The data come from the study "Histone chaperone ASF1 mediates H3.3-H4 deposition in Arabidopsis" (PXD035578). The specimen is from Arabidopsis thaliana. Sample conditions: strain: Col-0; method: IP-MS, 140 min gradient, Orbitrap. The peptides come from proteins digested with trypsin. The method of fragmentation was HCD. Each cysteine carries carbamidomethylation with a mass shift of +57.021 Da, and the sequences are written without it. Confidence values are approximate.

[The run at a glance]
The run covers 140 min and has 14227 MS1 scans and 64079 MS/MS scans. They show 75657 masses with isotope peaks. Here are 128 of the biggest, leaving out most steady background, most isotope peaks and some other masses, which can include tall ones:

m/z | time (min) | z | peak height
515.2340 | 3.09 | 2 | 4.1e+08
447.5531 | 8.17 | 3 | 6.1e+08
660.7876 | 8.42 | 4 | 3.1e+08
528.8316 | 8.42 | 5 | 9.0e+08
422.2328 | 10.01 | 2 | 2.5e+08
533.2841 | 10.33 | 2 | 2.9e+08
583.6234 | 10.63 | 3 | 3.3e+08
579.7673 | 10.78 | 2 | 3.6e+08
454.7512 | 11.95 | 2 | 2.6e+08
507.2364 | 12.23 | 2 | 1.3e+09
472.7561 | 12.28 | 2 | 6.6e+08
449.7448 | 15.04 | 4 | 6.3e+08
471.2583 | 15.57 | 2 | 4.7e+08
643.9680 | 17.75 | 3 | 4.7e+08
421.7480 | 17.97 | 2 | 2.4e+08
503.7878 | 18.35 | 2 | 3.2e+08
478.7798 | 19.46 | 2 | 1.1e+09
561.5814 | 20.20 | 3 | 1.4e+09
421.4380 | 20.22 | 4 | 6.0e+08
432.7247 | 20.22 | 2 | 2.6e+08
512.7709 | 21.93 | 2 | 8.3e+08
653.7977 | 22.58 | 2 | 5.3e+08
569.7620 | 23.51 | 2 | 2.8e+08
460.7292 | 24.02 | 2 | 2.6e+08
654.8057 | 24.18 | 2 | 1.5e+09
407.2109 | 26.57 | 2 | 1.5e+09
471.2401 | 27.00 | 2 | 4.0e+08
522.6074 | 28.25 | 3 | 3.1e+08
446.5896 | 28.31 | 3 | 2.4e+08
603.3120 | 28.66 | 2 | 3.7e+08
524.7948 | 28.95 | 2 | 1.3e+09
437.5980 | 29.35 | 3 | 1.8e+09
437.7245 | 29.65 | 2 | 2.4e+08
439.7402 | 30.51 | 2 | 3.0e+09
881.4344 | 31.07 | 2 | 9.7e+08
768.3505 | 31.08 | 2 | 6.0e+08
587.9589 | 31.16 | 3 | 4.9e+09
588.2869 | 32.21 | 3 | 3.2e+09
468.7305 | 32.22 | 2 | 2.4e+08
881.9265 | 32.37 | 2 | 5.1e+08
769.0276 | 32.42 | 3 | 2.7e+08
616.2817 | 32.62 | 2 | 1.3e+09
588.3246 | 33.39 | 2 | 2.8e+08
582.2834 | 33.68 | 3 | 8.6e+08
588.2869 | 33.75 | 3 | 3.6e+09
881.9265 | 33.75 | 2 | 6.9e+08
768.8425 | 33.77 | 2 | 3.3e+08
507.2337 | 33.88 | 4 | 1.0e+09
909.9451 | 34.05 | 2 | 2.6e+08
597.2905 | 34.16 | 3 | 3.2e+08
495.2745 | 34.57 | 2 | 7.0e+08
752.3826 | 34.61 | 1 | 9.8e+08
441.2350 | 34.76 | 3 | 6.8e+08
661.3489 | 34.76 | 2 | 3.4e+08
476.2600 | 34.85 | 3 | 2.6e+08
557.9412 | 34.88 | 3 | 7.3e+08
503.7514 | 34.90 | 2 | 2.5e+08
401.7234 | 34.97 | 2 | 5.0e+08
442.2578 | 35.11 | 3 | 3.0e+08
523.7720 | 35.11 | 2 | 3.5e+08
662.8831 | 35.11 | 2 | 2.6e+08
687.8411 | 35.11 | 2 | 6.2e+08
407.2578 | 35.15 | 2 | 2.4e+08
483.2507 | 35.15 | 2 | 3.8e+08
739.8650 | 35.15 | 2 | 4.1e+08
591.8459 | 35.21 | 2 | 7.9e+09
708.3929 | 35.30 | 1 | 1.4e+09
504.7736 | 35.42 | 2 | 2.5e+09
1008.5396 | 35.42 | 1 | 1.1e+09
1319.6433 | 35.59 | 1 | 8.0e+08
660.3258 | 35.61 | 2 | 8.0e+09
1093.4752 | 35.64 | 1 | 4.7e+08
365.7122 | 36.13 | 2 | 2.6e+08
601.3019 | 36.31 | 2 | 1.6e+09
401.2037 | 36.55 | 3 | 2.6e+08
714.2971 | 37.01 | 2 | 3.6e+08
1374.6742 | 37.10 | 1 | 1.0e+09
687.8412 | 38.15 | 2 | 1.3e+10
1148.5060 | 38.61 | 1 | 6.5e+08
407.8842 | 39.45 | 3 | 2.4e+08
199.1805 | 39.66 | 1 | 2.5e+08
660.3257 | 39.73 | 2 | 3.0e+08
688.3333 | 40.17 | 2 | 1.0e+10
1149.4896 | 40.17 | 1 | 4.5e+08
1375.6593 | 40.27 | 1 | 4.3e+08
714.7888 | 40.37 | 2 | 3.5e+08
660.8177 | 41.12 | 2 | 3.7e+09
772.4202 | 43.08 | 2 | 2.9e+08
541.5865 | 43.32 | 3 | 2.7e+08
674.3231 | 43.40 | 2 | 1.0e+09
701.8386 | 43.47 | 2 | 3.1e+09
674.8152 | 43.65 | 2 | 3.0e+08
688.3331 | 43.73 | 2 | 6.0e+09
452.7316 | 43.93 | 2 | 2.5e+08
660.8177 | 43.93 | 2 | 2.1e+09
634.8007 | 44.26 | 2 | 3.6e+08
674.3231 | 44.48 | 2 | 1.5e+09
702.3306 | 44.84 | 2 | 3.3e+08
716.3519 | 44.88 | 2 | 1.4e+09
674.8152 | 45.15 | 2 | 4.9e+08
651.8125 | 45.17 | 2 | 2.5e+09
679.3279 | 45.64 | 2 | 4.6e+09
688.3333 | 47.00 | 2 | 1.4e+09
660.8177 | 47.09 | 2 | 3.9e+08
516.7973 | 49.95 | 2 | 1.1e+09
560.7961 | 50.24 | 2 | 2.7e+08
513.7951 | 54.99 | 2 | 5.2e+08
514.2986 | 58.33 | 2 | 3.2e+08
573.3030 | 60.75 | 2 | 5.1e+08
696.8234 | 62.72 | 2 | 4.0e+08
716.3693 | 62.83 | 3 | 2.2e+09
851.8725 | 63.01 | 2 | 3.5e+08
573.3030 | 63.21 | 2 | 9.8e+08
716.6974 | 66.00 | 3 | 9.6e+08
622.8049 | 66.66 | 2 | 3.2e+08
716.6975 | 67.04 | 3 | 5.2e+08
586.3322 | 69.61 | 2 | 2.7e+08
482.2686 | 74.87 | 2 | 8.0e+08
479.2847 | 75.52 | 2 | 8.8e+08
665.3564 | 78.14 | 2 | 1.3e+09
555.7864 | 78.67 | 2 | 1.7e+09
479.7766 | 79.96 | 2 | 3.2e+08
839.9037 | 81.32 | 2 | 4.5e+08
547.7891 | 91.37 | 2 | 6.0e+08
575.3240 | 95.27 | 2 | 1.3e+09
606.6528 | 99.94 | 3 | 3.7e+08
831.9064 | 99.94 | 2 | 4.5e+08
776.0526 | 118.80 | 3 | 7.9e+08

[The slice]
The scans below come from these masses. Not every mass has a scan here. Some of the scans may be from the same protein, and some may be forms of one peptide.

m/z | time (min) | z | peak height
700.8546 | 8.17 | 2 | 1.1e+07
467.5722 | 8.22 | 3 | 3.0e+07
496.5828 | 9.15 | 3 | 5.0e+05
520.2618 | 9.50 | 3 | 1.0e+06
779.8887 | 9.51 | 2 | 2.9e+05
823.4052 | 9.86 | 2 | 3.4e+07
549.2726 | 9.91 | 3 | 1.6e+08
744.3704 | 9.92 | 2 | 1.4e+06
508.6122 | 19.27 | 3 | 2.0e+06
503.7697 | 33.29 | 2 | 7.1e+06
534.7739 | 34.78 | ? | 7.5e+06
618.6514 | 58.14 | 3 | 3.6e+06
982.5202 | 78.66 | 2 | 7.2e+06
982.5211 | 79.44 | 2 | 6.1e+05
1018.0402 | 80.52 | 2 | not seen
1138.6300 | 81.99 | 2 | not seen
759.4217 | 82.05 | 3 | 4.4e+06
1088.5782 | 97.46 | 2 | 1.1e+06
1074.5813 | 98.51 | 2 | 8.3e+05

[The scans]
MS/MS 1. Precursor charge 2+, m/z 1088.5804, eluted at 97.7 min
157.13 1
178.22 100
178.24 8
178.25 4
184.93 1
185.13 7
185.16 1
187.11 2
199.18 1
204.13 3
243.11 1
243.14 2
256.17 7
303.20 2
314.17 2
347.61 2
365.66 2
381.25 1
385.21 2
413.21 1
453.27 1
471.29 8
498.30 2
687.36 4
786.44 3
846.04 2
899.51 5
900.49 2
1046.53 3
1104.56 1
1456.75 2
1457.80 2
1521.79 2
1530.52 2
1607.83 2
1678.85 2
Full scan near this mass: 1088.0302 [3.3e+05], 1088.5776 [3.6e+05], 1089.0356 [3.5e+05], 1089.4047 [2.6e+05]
First choice: LAALEASGSTNYVLVTS(+27.99)PAVGK [30%] / LAALEASGSTNYVLVT(+27.99)SPAVGK [10%] / other [60%]
Protein: AT3g56130/F18O21_90 (BLP3, Q93W03), if the peptide is right
Explained peaks for the first candidate: y5 at 471.29, b2 at 185.13, b3 at 256.17, y9 at 899.51, y7 at 687.36, y2 at 204.13, y8 at 786.44, internal ALE at 314.17, y16 at 1607.83, internal AALE at 385.21, y3 at 303.20, y17 at 1678.85, b5 at 498.30, y2-NH3 at 187.11, a2 at 157.13

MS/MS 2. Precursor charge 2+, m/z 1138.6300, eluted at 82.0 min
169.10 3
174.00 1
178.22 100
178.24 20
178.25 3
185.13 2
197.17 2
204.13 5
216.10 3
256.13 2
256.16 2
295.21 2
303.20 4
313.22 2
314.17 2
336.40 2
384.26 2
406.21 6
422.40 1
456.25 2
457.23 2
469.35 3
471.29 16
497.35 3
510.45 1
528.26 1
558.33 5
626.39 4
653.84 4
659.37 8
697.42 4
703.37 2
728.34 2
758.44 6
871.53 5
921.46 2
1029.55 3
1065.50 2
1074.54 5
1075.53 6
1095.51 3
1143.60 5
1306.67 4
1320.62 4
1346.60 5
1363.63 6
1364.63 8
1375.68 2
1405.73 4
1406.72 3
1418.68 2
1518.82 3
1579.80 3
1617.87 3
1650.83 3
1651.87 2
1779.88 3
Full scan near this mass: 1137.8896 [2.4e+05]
First choice: KLAALEASGSTNYVLVTSPAVGK [99%]
Protein: AT3g56130/F18O21_90 (BLP3, Q93W03)
Explained peaks: y5 at 471.29, y7 at 659.37, y8 at 758.44, y6 at 558.33, y2 at 204.13, b12 at 1143.60, y9 at 871.53, b13 at 1306.67, b14 at 1405.73, b13++ at 653.84, b6 at 626.39, y3 at 303.20, b7 at 697.42, internal ASG at 216.10, b15 at 1518.82, a5 at 469.35, b16 at 1617.87, b5 at 497.35, internal LAA at 256.16, internal ALE at 314.17, b14++ at 703.37, b4 at 384.26, internal SPA at 256.13, b3-H2O at 295.21, b3 at 313.22

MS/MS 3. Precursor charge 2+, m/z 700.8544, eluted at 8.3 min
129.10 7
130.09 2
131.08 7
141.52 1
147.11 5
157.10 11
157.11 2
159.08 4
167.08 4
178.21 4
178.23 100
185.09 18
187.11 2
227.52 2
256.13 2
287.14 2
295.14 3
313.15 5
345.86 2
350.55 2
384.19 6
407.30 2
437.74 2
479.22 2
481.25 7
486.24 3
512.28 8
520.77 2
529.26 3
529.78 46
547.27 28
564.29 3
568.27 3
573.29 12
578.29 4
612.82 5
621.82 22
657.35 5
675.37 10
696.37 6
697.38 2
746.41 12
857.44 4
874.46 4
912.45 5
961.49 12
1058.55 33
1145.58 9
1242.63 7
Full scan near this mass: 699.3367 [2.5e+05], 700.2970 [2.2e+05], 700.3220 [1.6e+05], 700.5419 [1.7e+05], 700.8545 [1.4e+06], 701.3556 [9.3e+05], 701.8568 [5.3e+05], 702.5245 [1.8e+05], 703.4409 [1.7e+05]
First choice: SAPSPSQAKPSSEK [99%]
Protein: AT3g56130/F18O21_90 (BLP3, Q93W03)
Explained peaks: y10++ at 529.78, y10 at 1058.55, y5 at 547.27, y12++ at 621.82, internal PS at 185.09, y9 at 961.49, y11++ at 573.29, y7 at 746.41, internal PS-CO at 157.10, y6 at 675.37, y11 at 1145.58, internal PSQAK at 512.28, a2 at 131.08, y9++ at 481.25, y12 at 1242.63, y1-H2O at 129.10, internal PSQA at 384.19, y1 at 147.11, internal PSQ at 313.15, y12-H2O++ at 612.82, internal PS-H2O at 167.08, b2 at 159.08, y8 at 874.46, y8-NH3 at 857.44, internal PSPSQA at 568.27, y11-H2O++ at 564.29, y5-H2O at 529.26, internal PSQ-H2O at 295.14, y8++ at 437.74, y1-NH3 at 130.09, y10-H2O++ at 520.77, b3 at 256.13

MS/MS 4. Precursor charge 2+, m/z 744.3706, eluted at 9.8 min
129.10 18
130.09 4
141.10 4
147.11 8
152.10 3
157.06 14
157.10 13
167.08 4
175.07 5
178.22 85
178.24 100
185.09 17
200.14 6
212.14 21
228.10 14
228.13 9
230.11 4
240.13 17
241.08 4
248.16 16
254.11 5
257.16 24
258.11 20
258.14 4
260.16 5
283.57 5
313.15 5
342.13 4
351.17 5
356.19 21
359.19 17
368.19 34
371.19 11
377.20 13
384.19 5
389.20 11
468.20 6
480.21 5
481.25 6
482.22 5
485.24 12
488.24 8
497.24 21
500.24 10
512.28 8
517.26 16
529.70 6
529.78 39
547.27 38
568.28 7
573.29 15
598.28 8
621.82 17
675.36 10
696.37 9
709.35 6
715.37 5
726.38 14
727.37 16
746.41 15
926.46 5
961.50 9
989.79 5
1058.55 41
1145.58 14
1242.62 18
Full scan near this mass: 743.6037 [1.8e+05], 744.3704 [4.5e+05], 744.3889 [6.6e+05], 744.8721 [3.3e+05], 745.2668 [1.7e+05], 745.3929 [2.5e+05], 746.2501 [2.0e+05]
Against scan 3, this peptide measures about 87.03 Da heavier. Recurring here: that scan's y9, y9++, y10, y10++, y11, y11++, y12 and y12++.
First choice: SSAPSPSQAKPSSEK [99%]
Protein: AT3g56130/F18O21_90 (BLP3, Q93W03)
Explained peaks: y10 at 1058.55, y10++ at 529.78, y5 at 547.27, internal PSPSQ at 497.24, y1-H2O at 129.10, y12 at 1242.62, y12++ at 621.82, y7 at 746.41, y11++ at 573.29, y11 at 1145.58, b2-H2O at 157.06, b3-H2O at 228.10, y6 at 675.36, y9 at 961.50, b13-NH3++ at 598.28, y1 at 147.11, internal PSQAK at 512.28, internal PSPSQA at 568.28, y9++ at 481.25, internal PSQA at 384.19, b2 at 175.07, internal PSQ at 313.15, y1-NH3 at 130.09

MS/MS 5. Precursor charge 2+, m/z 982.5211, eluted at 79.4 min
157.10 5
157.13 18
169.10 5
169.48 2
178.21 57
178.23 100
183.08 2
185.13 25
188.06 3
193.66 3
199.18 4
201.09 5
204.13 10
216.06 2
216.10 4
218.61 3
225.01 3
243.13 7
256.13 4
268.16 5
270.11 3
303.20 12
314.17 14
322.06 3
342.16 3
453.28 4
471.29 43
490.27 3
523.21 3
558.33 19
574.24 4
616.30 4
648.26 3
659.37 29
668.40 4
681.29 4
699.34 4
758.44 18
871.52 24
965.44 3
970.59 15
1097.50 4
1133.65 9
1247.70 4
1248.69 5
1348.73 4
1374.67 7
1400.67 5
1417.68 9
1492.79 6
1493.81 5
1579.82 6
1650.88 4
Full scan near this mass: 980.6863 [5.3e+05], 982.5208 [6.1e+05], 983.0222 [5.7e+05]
Against scan 2, the neutral mass is about 312.22 Da lighter. Recurring here: that scan's y2, y3, y5, y6, y7, y8 and y9. Moved by the same mass: scan 2's b5 to 185.13 (b2 here), b6 to 314.17 (b3 here).
First choice: ALEASGSTNYVLVTSPAVGK [99%]
Protein: AT3g56130/F18O21_90 (BLP3, Q93W03)
Explained peaks: y5 at 471.29, y7 at 659.37, b2 at 185.13, y9 at 871.52, y6 at 558.33, a2 at 157.13, y8 at 758.44, y10 at 970.59, b3 at 314.17, y3 at 303.20, y2 at 204.13, y11 at 1133.65, internal LE at 243.13, y16 at 1579.82, y15 at 1492.79, internal VG at 157.10, internal PA at 169.10, internal EA at 201.09, internal PAV at 268.16, y17 at 1650.88, internal TN at 216.10, y12 at 1247.70, y13 at 1348.73, b8-H2O at 699.34, b7 at 616.30, internal SPA at 256.13, internal NYVL at 490.27, internal EA-H2O at 183.08

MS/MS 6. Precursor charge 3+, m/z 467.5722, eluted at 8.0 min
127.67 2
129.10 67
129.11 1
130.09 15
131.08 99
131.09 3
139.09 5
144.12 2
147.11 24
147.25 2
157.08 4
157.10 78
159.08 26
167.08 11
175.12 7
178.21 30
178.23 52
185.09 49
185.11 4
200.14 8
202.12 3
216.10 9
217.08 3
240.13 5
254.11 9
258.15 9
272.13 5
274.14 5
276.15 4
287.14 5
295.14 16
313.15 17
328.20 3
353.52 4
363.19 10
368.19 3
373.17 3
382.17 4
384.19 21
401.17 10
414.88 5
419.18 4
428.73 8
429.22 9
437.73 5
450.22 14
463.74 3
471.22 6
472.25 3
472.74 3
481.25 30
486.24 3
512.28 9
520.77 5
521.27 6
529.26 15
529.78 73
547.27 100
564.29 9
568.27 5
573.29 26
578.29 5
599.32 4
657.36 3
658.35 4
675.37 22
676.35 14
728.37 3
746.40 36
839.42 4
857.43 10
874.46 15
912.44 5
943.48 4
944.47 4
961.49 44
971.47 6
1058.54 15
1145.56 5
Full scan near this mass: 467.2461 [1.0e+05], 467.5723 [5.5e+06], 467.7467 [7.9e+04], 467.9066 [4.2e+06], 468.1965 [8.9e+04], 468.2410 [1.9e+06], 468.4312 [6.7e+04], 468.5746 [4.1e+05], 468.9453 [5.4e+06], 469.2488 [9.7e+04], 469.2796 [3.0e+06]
Same neutral mass as scan 3, at another charge and at about the same time. The peaks in common include scan 3's y7, y8, y8++, y9, y9++, y10, y10++ and y11++.
First choice: SAPSPSQAKPSSEK [99%]
Protein: AT3g56130/F18O21_90 (BLP3, Q93W03)
Explained peaks: y5 at 547.27, a2 at 131.08, internal PS-CO at 157.10, y10++ at 529.78, y1-H2O at 129.10, internal PS at 185.09, y9 at 961.49, y7 at 746.40, y9++ at 481.25, b2 at 159.08, y11++ at 573.29, y1 at 147.11, y6 at 675.37, internal PSQA at 384.19, internal PSQ at 313.15, internal PSQ-H2O at 295.14, y8 at 874.46, y1-NH3 at 130.09, y5-H2O at 529.26, y10 at 1058.54, y4 at 450.22, internal PS-H2O at 167.08, y8-NH3 at 857.43, internal PSSE at 401.17, y3 at 363.19, internal SQ at 216.10, y2-H2O at 258.15, internal SPS-H2O at 254.11, internal PSQAK at 512.28, y8-NH3++ at 429.22, y11-H2O++ at 564.29, y8-H2O++ at 428.73, internal AK at 200.14, y10-H2O++ isotope at 521.27, internal SQA at 287.14, y12+++ at 414.88, internal PSPSQA at 568.27, y10-H2O++ at 520.77, internal SPS at 272.13, y8++ at 437.73, y5++ at 274.14, y6-NH3 at 658.35, y9-NH3 at 944.47, y2 at 276.15, y9-H2O at 943.48, y9-H2O++ at 472.25, internal SE at 217.08, y6-H2O at 657.36, internal QAK at 328.20

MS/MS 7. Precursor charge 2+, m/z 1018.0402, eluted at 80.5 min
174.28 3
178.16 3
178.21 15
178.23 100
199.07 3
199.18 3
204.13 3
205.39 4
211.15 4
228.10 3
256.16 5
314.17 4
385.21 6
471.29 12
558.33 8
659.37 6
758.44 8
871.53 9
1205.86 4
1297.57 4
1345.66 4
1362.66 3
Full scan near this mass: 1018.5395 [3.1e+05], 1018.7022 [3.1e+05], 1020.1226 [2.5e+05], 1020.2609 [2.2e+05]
Compared with scan 5, the neutral mass is about 71.04 Da heavier. Recurring here: scan 5's y2, y5, y6, y7, y8 and y9. Shifted by that mass: scan 5's b2 to 256.16 (b3 here), b3 to 385.21 (b4 here).
First choice: AALEASGSTNYVLVTSPAVGK [90%]
Protein: AT3g56130/F18O21_90 (BLP3, Q93W03)
Explained peaks: y5 at 471.29, y9 at 871.53, y8 at 758.44, y6 at 558.33, y7 at 659.37, b4 at 385.21, b3 at 256.16, internal ALE at 314.17, y2 at 204.13

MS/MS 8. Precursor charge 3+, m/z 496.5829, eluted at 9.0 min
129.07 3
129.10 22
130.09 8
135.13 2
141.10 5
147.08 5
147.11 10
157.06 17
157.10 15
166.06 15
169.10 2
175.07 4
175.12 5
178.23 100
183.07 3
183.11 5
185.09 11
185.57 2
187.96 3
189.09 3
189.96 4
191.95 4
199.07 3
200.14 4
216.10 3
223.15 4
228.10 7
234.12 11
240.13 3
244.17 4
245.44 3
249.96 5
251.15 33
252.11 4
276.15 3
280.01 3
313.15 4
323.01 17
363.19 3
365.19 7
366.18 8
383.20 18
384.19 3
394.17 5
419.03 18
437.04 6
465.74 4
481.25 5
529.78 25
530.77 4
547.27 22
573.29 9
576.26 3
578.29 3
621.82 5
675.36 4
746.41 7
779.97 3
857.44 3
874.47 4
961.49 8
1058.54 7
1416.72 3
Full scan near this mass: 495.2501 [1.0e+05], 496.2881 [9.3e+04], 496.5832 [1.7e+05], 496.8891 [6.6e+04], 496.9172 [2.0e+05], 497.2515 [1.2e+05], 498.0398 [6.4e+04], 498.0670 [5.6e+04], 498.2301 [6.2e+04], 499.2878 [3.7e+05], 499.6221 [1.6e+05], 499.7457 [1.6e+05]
The same neutral mass as scan 4, in a different charge state. The peaks in common include scan 4's y6, y7, y9, y9++, y10, y10++, y11++ and y12++.
First choice: SSAPSPSQAKPSSEK [99%]
Protein: AT3g56130/F18O21_90 (BLP3, Q93W03)
Explained peaks: y10++ at 529.78, y1-H2O at 129.10, y5 at 547.27, b2-H2O at 157.06, y1 at 147.11, y11++ at 573.29, y9 at 961.49, y1-NH3 at 130.09, y7 at 746.41, y7-NH3++ at 365.19, y10 at 1058.54, b3-H2O at 228.10, y9++ at 481.25, a2 at 147.08, y12++ at 621.82, y6 at 675.36, b2 at 175.07, internal PSQ at 313.15, y8 at 874.47, y8-NH3 at 857.44, y3 at 363.19, y2 at 276.15

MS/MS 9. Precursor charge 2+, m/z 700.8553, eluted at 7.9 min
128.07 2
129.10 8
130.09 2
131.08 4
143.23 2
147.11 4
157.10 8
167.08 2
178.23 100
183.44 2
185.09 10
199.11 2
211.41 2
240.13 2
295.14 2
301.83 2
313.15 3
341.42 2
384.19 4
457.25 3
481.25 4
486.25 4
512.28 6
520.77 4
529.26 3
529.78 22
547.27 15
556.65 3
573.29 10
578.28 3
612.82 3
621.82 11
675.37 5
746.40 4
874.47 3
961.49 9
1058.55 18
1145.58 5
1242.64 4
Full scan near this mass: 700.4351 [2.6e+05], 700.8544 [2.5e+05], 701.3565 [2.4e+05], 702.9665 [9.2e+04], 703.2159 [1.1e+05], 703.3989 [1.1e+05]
Same neutral mass as scan 6, at another charge and at about the same time. Shared peaks include that scan's y6, y7, y8, y9, y9++, y10, y10++ and y11++.
First choice: SAPSPSQAKPSSEK [99%]
Protein: AT3g56130/F18O21_90 (BLP3, Q93W03)
Explained peaks: y10++ at 529.78, y10 at 1058.55, y5 at 547.27, y12++ at 621.82, y11++ at 573.29, internal PS at 185.09, y9 at 961.49, internal PS-CO at 157.10, y1-H2O at 129.10, internal PSQAK at 512.28, y11 at 1145.58, y6 at 675.37, y1 at 147.11, y7 at 746.40, y12 at 1242.64, y9++ at 481.25, y10-H2O++ at 520.77, a2 at 131.08, internal PSQA at 384.19, internal PSQ at 313.15, y5-H2O at 529.26, y8 at 874.47, y12-H2O++ at 612.82, internal PSQ-H2O at 295.14, y1-NH3 at 130.09, internal PS-H2O at 167.08

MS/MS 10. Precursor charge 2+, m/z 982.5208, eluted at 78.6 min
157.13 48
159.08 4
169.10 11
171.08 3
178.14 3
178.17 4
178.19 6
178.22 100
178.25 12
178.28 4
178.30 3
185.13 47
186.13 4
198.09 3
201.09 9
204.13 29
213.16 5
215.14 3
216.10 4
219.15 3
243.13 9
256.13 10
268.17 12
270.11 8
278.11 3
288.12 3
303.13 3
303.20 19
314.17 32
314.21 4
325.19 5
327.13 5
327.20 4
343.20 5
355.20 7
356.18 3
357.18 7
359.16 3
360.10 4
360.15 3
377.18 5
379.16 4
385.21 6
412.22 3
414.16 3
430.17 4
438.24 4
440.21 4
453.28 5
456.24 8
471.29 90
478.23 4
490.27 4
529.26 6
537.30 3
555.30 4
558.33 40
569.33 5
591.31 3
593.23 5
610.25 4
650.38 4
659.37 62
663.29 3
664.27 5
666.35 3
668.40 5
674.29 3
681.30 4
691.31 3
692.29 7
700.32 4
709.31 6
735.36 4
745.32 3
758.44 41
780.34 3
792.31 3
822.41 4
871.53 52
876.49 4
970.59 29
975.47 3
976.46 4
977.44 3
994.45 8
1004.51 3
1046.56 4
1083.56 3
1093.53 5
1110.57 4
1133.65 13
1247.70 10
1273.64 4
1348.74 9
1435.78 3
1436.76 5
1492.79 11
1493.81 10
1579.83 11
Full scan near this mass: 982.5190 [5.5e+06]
Same precursor as scan 5. Shared peaks include scan 5's y8, y9, y10, y11, y12, y13, y15 and y16.
First choice: ALEASGSTNYVLVTSPAVGK [99%]
Protein: AT3g56130/F18O21_90 (BLP3, Q93W03)
Explained peaks: y5 at 471.29, y7 at 659.37, y9 at 871.53, a2 at 157.13, b2 at 185.13, y8 at 758.44, y6 at 558.33, b3 at 314.17, y2 at 204.13, y10 at 970.59, y3 at 303.20, y11 at 1133.65, internal PAV at 268.17, internal PA at 169.10, y16 at 1579.83, y15 at 1492.79, y12 at 1247.70, internal SPA at 256.13, internal EA at 201.09, y13 at 1348.74, internal LE at 243.13, b10 at 994.45, internal EAS-H2O at 270.11, internal TSPA at 357.18, internal SPAV at 355.20, b4 at 385.21, b6 at 529.26, internal NYV at 377.18, internal PAVG at 325.19, b11 at 1093.53, internal VL at 213.16, internal TNY at 379.16, internal TNYV at 478.23, internal TN at 216.10, y2-H2O at 186.13, internal NYVL at 490.27, internal AS at 159.08, internal LVT at 314.21, internal LE-CO at 215.14, y13-NH3++ at 666.35, internal STN at 303.13, y14 at 1435.78, internal TN-H2O at 198.09, internal NY at 278.11, internal GSTN at 360.15, internal EAS at 288.12

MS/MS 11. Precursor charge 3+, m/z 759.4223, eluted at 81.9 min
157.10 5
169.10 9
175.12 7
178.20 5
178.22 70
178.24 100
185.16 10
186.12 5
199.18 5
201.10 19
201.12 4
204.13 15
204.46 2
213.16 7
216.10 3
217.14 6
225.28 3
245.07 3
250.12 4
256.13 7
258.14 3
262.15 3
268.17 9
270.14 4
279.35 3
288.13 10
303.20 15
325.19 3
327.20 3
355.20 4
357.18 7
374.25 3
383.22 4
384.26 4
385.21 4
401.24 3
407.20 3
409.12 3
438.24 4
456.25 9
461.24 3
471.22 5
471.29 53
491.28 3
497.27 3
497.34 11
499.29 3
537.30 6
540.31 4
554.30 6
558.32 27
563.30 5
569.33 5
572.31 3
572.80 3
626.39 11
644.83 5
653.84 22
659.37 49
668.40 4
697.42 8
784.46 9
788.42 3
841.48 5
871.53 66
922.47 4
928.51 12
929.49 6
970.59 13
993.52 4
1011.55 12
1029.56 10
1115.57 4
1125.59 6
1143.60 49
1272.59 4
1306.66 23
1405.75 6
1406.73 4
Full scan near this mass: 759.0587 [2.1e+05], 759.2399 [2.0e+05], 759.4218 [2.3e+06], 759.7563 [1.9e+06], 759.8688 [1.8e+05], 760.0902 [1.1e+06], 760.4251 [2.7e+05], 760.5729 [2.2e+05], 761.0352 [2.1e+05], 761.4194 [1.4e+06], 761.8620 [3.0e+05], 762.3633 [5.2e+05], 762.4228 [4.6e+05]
The same neutral mass as scan 2, in a different charge state and at about the same time. Recurring here: scan 2's b13, b13++, y2, y3, y5, y6, y7 and y9.
First choice: KLAALEASGSTNYVLVTSPAVGK [99%]
Protein: AT3g56130/F18O21_90 (BLP3, Q93W03)
Explained peaks: y9 at 871.53, y5 at 471.29, y7 at 659.37, b12 at 1143.60, y6 at 558.32, b13 at 1306.66, b13++ at 653.84, y3 at 303.20, y2 at 204.13, y10 at 970.59, b11-H2O at 1011.55, b10 at 928.51, b5 at 497.34, b6 at 626.39, b11 at 1029.56, internal VL-CO at 185.16, b10-NH3++ at 456.25, internal PA at 169.10, b8 at 784.46, internal PAV at 268.17, b7 at 697.42, internal TSPA at 357.18, internal SPA at 256.13, internal VL at 213.16, b12-H2O at 1125.59, b9 at 841.48, y2-H2O at 186.12, b12-H2O++ at 563.30, b13-H2O++ at 644.83, internal VG at 157.10, internal SPAV at 355.20, internal VT at 201.12, b4 at 384.26, internal AALE at 385.21, y6-H2O at 540.31, b12++ at 572.31, internal TN at 216.10, internal LVTS at 401.24, internal PAVG at 325.19

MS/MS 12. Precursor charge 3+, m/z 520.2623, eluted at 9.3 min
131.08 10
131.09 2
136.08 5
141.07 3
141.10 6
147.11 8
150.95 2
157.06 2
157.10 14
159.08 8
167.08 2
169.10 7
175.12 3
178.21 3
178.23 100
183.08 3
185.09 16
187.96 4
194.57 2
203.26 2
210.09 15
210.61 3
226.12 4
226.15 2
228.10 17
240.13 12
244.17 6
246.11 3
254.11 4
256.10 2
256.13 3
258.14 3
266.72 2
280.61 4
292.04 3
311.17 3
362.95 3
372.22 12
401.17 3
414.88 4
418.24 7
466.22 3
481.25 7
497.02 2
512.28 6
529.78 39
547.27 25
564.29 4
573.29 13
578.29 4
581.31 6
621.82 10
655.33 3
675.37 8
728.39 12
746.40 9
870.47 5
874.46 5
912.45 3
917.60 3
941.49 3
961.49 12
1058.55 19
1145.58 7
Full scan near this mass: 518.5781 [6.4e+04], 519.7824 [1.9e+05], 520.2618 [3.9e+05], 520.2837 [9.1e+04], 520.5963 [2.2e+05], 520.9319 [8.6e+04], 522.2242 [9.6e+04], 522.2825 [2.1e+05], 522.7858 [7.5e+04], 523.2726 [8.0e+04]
Relative to scan 8, this peptide measures about 71.04 Da heavier. Shared peaks include scan 8's y7, y8, y9, y9++, y10, y10++, y11++ and y12++. Moved by the same mass: scan 8's b2 to 246.11 (b3 here).
First choice: ASSAPSPSQAKPSSEK [99%]
Protein: AT3g56130/F18O21_90 (BLP3, Q93W03)
Explained peaks: y10++ at 529.78, y5 at 547.27, y10 at 1058.55, b3-H2O at 228.10, internal PS at 185.09, internal PS-CO at 157.10, y11++ at 573.29, y7-H2O at 728.39, y9 at 961.49, a2 at 131.08, y12++ at 621.82, y7 at 746.40, y6 at 675.37, y1 at 147.11, b2 at 159.08, internal AP at 169.10, y9++ at 481.25, y11 at 1145.58, internal AP-CO at 141.10, internal PSQAK at 512.28, y8 at 874.46, y11-H2O++ at 564.29, internal PSSE at 401.17, internal SAP at 256.13, b3 at 246.11, b2-H2O at 141.07, y2-H2O at 258.14, internal PS-H2O at 167.08, internal KP at 226.15

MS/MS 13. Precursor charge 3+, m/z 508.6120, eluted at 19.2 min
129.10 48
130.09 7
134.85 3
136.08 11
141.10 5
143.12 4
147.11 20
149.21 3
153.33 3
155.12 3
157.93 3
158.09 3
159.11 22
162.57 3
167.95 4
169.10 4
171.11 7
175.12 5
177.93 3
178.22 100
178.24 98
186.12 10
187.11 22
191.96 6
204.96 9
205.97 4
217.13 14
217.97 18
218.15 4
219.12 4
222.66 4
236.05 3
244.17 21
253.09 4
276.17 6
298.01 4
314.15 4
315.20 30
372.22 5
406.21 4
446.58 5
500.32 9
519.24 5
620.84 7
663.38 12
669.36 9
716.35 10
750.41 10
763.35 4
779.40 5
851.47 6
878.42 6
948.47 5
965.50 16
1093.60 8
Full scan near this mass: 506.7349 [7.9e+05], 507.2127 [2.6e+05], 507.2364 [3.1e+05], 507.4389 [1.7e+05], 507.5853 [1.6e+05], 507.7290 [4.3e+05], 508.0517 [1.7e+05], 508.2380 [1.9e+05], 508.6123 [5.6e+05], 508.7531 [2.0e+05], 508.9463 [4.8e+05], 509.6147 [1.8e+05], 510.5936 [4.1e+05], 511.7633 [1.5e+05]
First choice: VSPFKNTSYGKPAK [99%]
Protein: AT3g56130/F18O21_90 (BLP3, Q93W03)
Explained peaks: y1-H2O at 129.10, y3 at 315.20, a2 at 159.11, b2 at 187.11, y1 at 147.11, y9 at 965.50, y6 at 663.38, imm(Y) at 136.08, y7 at 750.41, y12++ at 669.36, y5 at 500.32, y10 at 1093.60, y1-NH3 at 130.09, y11++ at 620.84, y9-NH3 at 948.47, y12+++ at 446.58, b2-H2O at 169.10, y2 at 218.15

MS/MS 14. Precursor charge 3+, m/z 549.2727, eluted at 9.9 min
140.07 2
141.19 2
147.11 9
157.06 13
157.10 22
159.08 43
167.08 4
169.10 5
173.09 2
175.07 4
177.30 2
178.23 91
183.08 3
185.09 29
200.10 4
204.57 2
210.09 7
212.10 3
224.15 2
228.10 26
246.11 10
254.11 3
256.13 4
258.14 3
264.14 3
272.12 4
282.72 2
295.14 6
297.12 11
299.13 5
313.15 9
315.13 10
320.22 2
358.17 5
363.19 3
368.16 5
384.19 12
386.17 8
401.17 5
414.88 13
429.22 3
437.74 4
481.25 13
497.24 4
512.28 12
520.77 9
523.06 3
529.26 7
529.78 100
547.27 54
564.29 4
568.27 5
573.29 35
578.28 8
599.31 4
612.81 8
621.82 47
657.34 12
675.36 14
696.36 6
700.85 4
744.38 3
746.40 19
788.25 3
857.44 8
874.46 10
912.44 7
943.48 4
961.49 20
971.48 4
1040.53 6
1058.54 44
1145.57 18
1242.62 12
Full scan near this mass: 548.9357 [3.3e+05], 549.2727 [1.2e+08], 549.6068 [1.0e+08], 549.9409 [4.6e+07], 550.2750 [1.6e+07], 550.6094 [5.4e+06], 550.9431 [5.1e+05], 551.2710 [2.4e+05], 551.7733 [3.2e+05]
Relative to scan 12, this peptide measures about 87.03 Da heavier. Shared peaks include scan 12's y8, y9, y9++, y10, y10++, y11, y11++ and y12++. Moved by the same mass: that scan's b2 to 246.11 (b3 here).
First choice: SASSAPSPSQAKPSSEK [99%]
Protein: AT3g56130/F18O21_90 (BLP3, Q93W03)
Explained peaks: y10++ at 529.78, y5 at 547.27, y12++ at 621.82, y10 at 1058.54, b2 at 159.08, y11++ at 573.29, internal PS at 185.09, b3-H2O at 228.10, internal PS-CO at 157.10, y9 at 961.49, y7 at 746.40, y11 at 1145.57, y6 at 675.36, y9++ at 481.25, internal SS-H2O at 157.06, y12 at 1242.62, y13++ at 657.34, internal PSQA at 384.19, b3 at 246.11, y8 at 874.46, b4-H2O at 315.13, y10-H2O++ at 520.77, y1 at 147.11, internal PSQ at 313.15, y8-NH3 at 857.44, b5-H2O at 386.17, y12-H2O++ at 612.81, y5-H2O at 529.26, internal PSQ-H2O at 295.14, y10-H2O at 1040.53, internal PSSE at 401.17, internal AP at 169.10, internal PS-H2O at 167.08, internal SS at 175.07, y9-H2O at 943.48, y11-H2O++ at 564.29, y8++ at 437.74, internal SAP at 256.13, internal SPS at 272.12, internal QA at 200.10, y14++ at 700.85, internal PSPSQ at 497.24, internal SPS-H2O at 254.11, y15++ at 744.38, y3 at 363.19, y8-NH3++ at 429.22, y2-H2O at 258.14, y3-H2O++ at 173.09

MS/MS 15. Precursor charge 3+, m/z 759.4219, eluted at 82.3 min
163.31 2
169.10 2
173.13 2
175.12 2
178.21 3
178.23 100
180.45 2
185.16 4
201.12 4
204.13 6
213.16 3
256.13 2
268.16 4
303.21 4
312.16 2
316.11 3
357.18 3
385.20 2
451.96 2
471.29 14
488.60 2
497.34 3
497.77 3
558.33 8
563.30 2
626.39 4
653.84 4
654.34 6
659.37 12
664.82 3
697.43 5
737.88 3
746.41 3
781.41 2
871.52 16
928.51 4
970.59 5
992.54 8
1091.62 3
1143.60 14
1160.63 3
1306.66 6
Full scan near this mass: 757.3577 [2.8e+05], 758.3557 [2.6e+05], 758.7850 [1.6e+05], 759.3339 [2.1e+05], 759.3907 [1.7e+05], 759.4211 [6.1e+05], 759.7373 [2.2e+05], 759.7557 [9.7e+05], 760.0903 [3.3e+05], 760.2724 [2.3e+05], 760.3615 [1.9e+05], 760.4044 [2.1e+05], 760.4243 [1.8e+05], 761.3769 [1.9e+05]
Same precursor as scan 11 and at about the same time. The peaks in common include scan 11's b13++, y2, y3, y5, y6, y7, y9 and y10.
First choice: KLAALEASGSTNYVLVTSPAVGK [99%]
Protein: AT3g56130/F18O21_90 (BLP3, Q93W03)
Explained peaks: y9 at 871.52, b12 at 1143.60, y5 at 471.29, y7 at 659.37, y6 at 558.33, b13++ isotope at 654.34, b13 at 1306.66, y2 at 204.13, y10 at 970.59, b7 at 697.43, y3 at 303.21, b13++ at 653.84, b10 at 928.51, b6 at 626.39, internal PAV at 268.16, internal TSPA at 357.18, b5 at 497.34, y16-H2O++ at 781.41, b12-H2O++ at 563.30

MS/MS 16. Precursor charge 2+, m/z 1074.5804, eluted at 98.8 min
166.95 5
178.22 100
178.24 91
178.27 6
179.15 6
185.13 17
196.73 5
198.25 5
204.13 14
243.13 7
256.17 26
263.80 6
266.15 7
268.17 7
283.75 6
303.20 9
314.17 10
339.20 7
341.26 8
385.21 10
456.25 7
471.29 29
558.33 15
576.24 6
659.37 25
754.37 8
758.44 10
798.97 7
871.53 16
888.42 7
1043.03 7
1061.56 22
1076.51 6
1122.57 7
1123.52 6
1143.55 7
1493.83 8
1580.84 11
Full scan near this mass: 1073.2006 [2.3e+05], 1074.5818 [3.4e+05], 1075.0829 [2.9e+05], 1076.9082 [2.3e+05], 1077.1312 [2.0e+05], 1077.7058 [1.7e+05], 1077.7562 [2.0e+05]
Against scan 7, this peptide measures about 113.08 Da heavier. Shared peaks include scan 7's y2, y5, y6, y7, y8 and y9.
First choice: LAALEASGSTNYVLVTSPAVGK [90%]
Protein: AT3g56130/F18O21_90 (BLP3, Q93W03)
Explained peaks: y5 at 471.29, b3 at 256.17, y7 at 659.37, b2 at 185.13, y9 at 871.53, y6 at 558.33, y2 at 204.13, y8 at 758.44, internal AALE at 385.21, internal ALE at 314.17, y3 at 303.20, internal PAV at 268.17

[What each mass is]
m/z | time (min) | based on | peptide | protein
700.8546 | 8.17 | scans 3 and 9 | SAPSPSQAKPSSEK | BLP3
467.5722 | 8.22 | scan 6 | SAPSPSQAKPSSEK | BLP3
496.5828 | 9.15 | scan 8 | SSAPSPSQAKPSSEK | BLP3
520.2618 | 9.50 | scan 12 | ASSAPSPSQAKPSSEK | BLP3
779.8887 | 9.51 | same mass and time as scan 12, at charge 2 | ASSAPSPSQAKPSSEK | BLP3
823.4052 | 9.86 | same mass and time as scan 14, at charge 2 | SASSAPSPSQAKPSSEK | BLP3
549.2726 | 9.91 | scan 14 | SASSAPSPSQAKPSSEK | BLP3
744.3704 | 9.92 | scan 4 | SSAPSPSQAKPSSEK | BLP3
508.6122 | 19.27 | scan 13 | VSPFKNTSYGKPAK | BLP3
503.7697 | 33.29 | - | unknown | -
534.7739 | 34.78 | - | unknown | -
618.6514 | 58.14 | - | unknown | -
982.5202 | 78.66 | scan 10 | ALEASGSTNYVLVTSPAVGK | BLP3
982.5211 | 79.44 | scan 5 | ALEASGSTNYVLVTSPAVGK | BLP3
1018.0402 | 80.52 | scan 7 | AALEASGSTNYVLVTSPAVGK | BLP3
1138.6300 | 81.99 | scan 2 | KLAALEASGSTNYVLVTSPAVGK | BLP3
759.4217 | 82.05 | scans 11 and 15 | KLAALEASGSTNYVLVTSPAVGK | BLP3
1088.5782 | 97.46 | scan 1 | LAALEASGSTNYVLVTS(+27.99)PAVGK (only a guess) | BLP3, if the peptide is right
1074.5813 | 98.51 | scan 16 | LAALEASGSTNYVLVTSPAVGK | BLP3

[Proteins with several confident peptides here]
- Scans 2, 3, 4, 5, 6, 7, 8, 9, 10, 11, 12, 13, 14, 15 and 16: 9 peptides of AT3g56130/F18O21_90 (BLP3, Q93W03). These scans cover residues 151-203 of its 281 residues. Scan 1 may belong here too.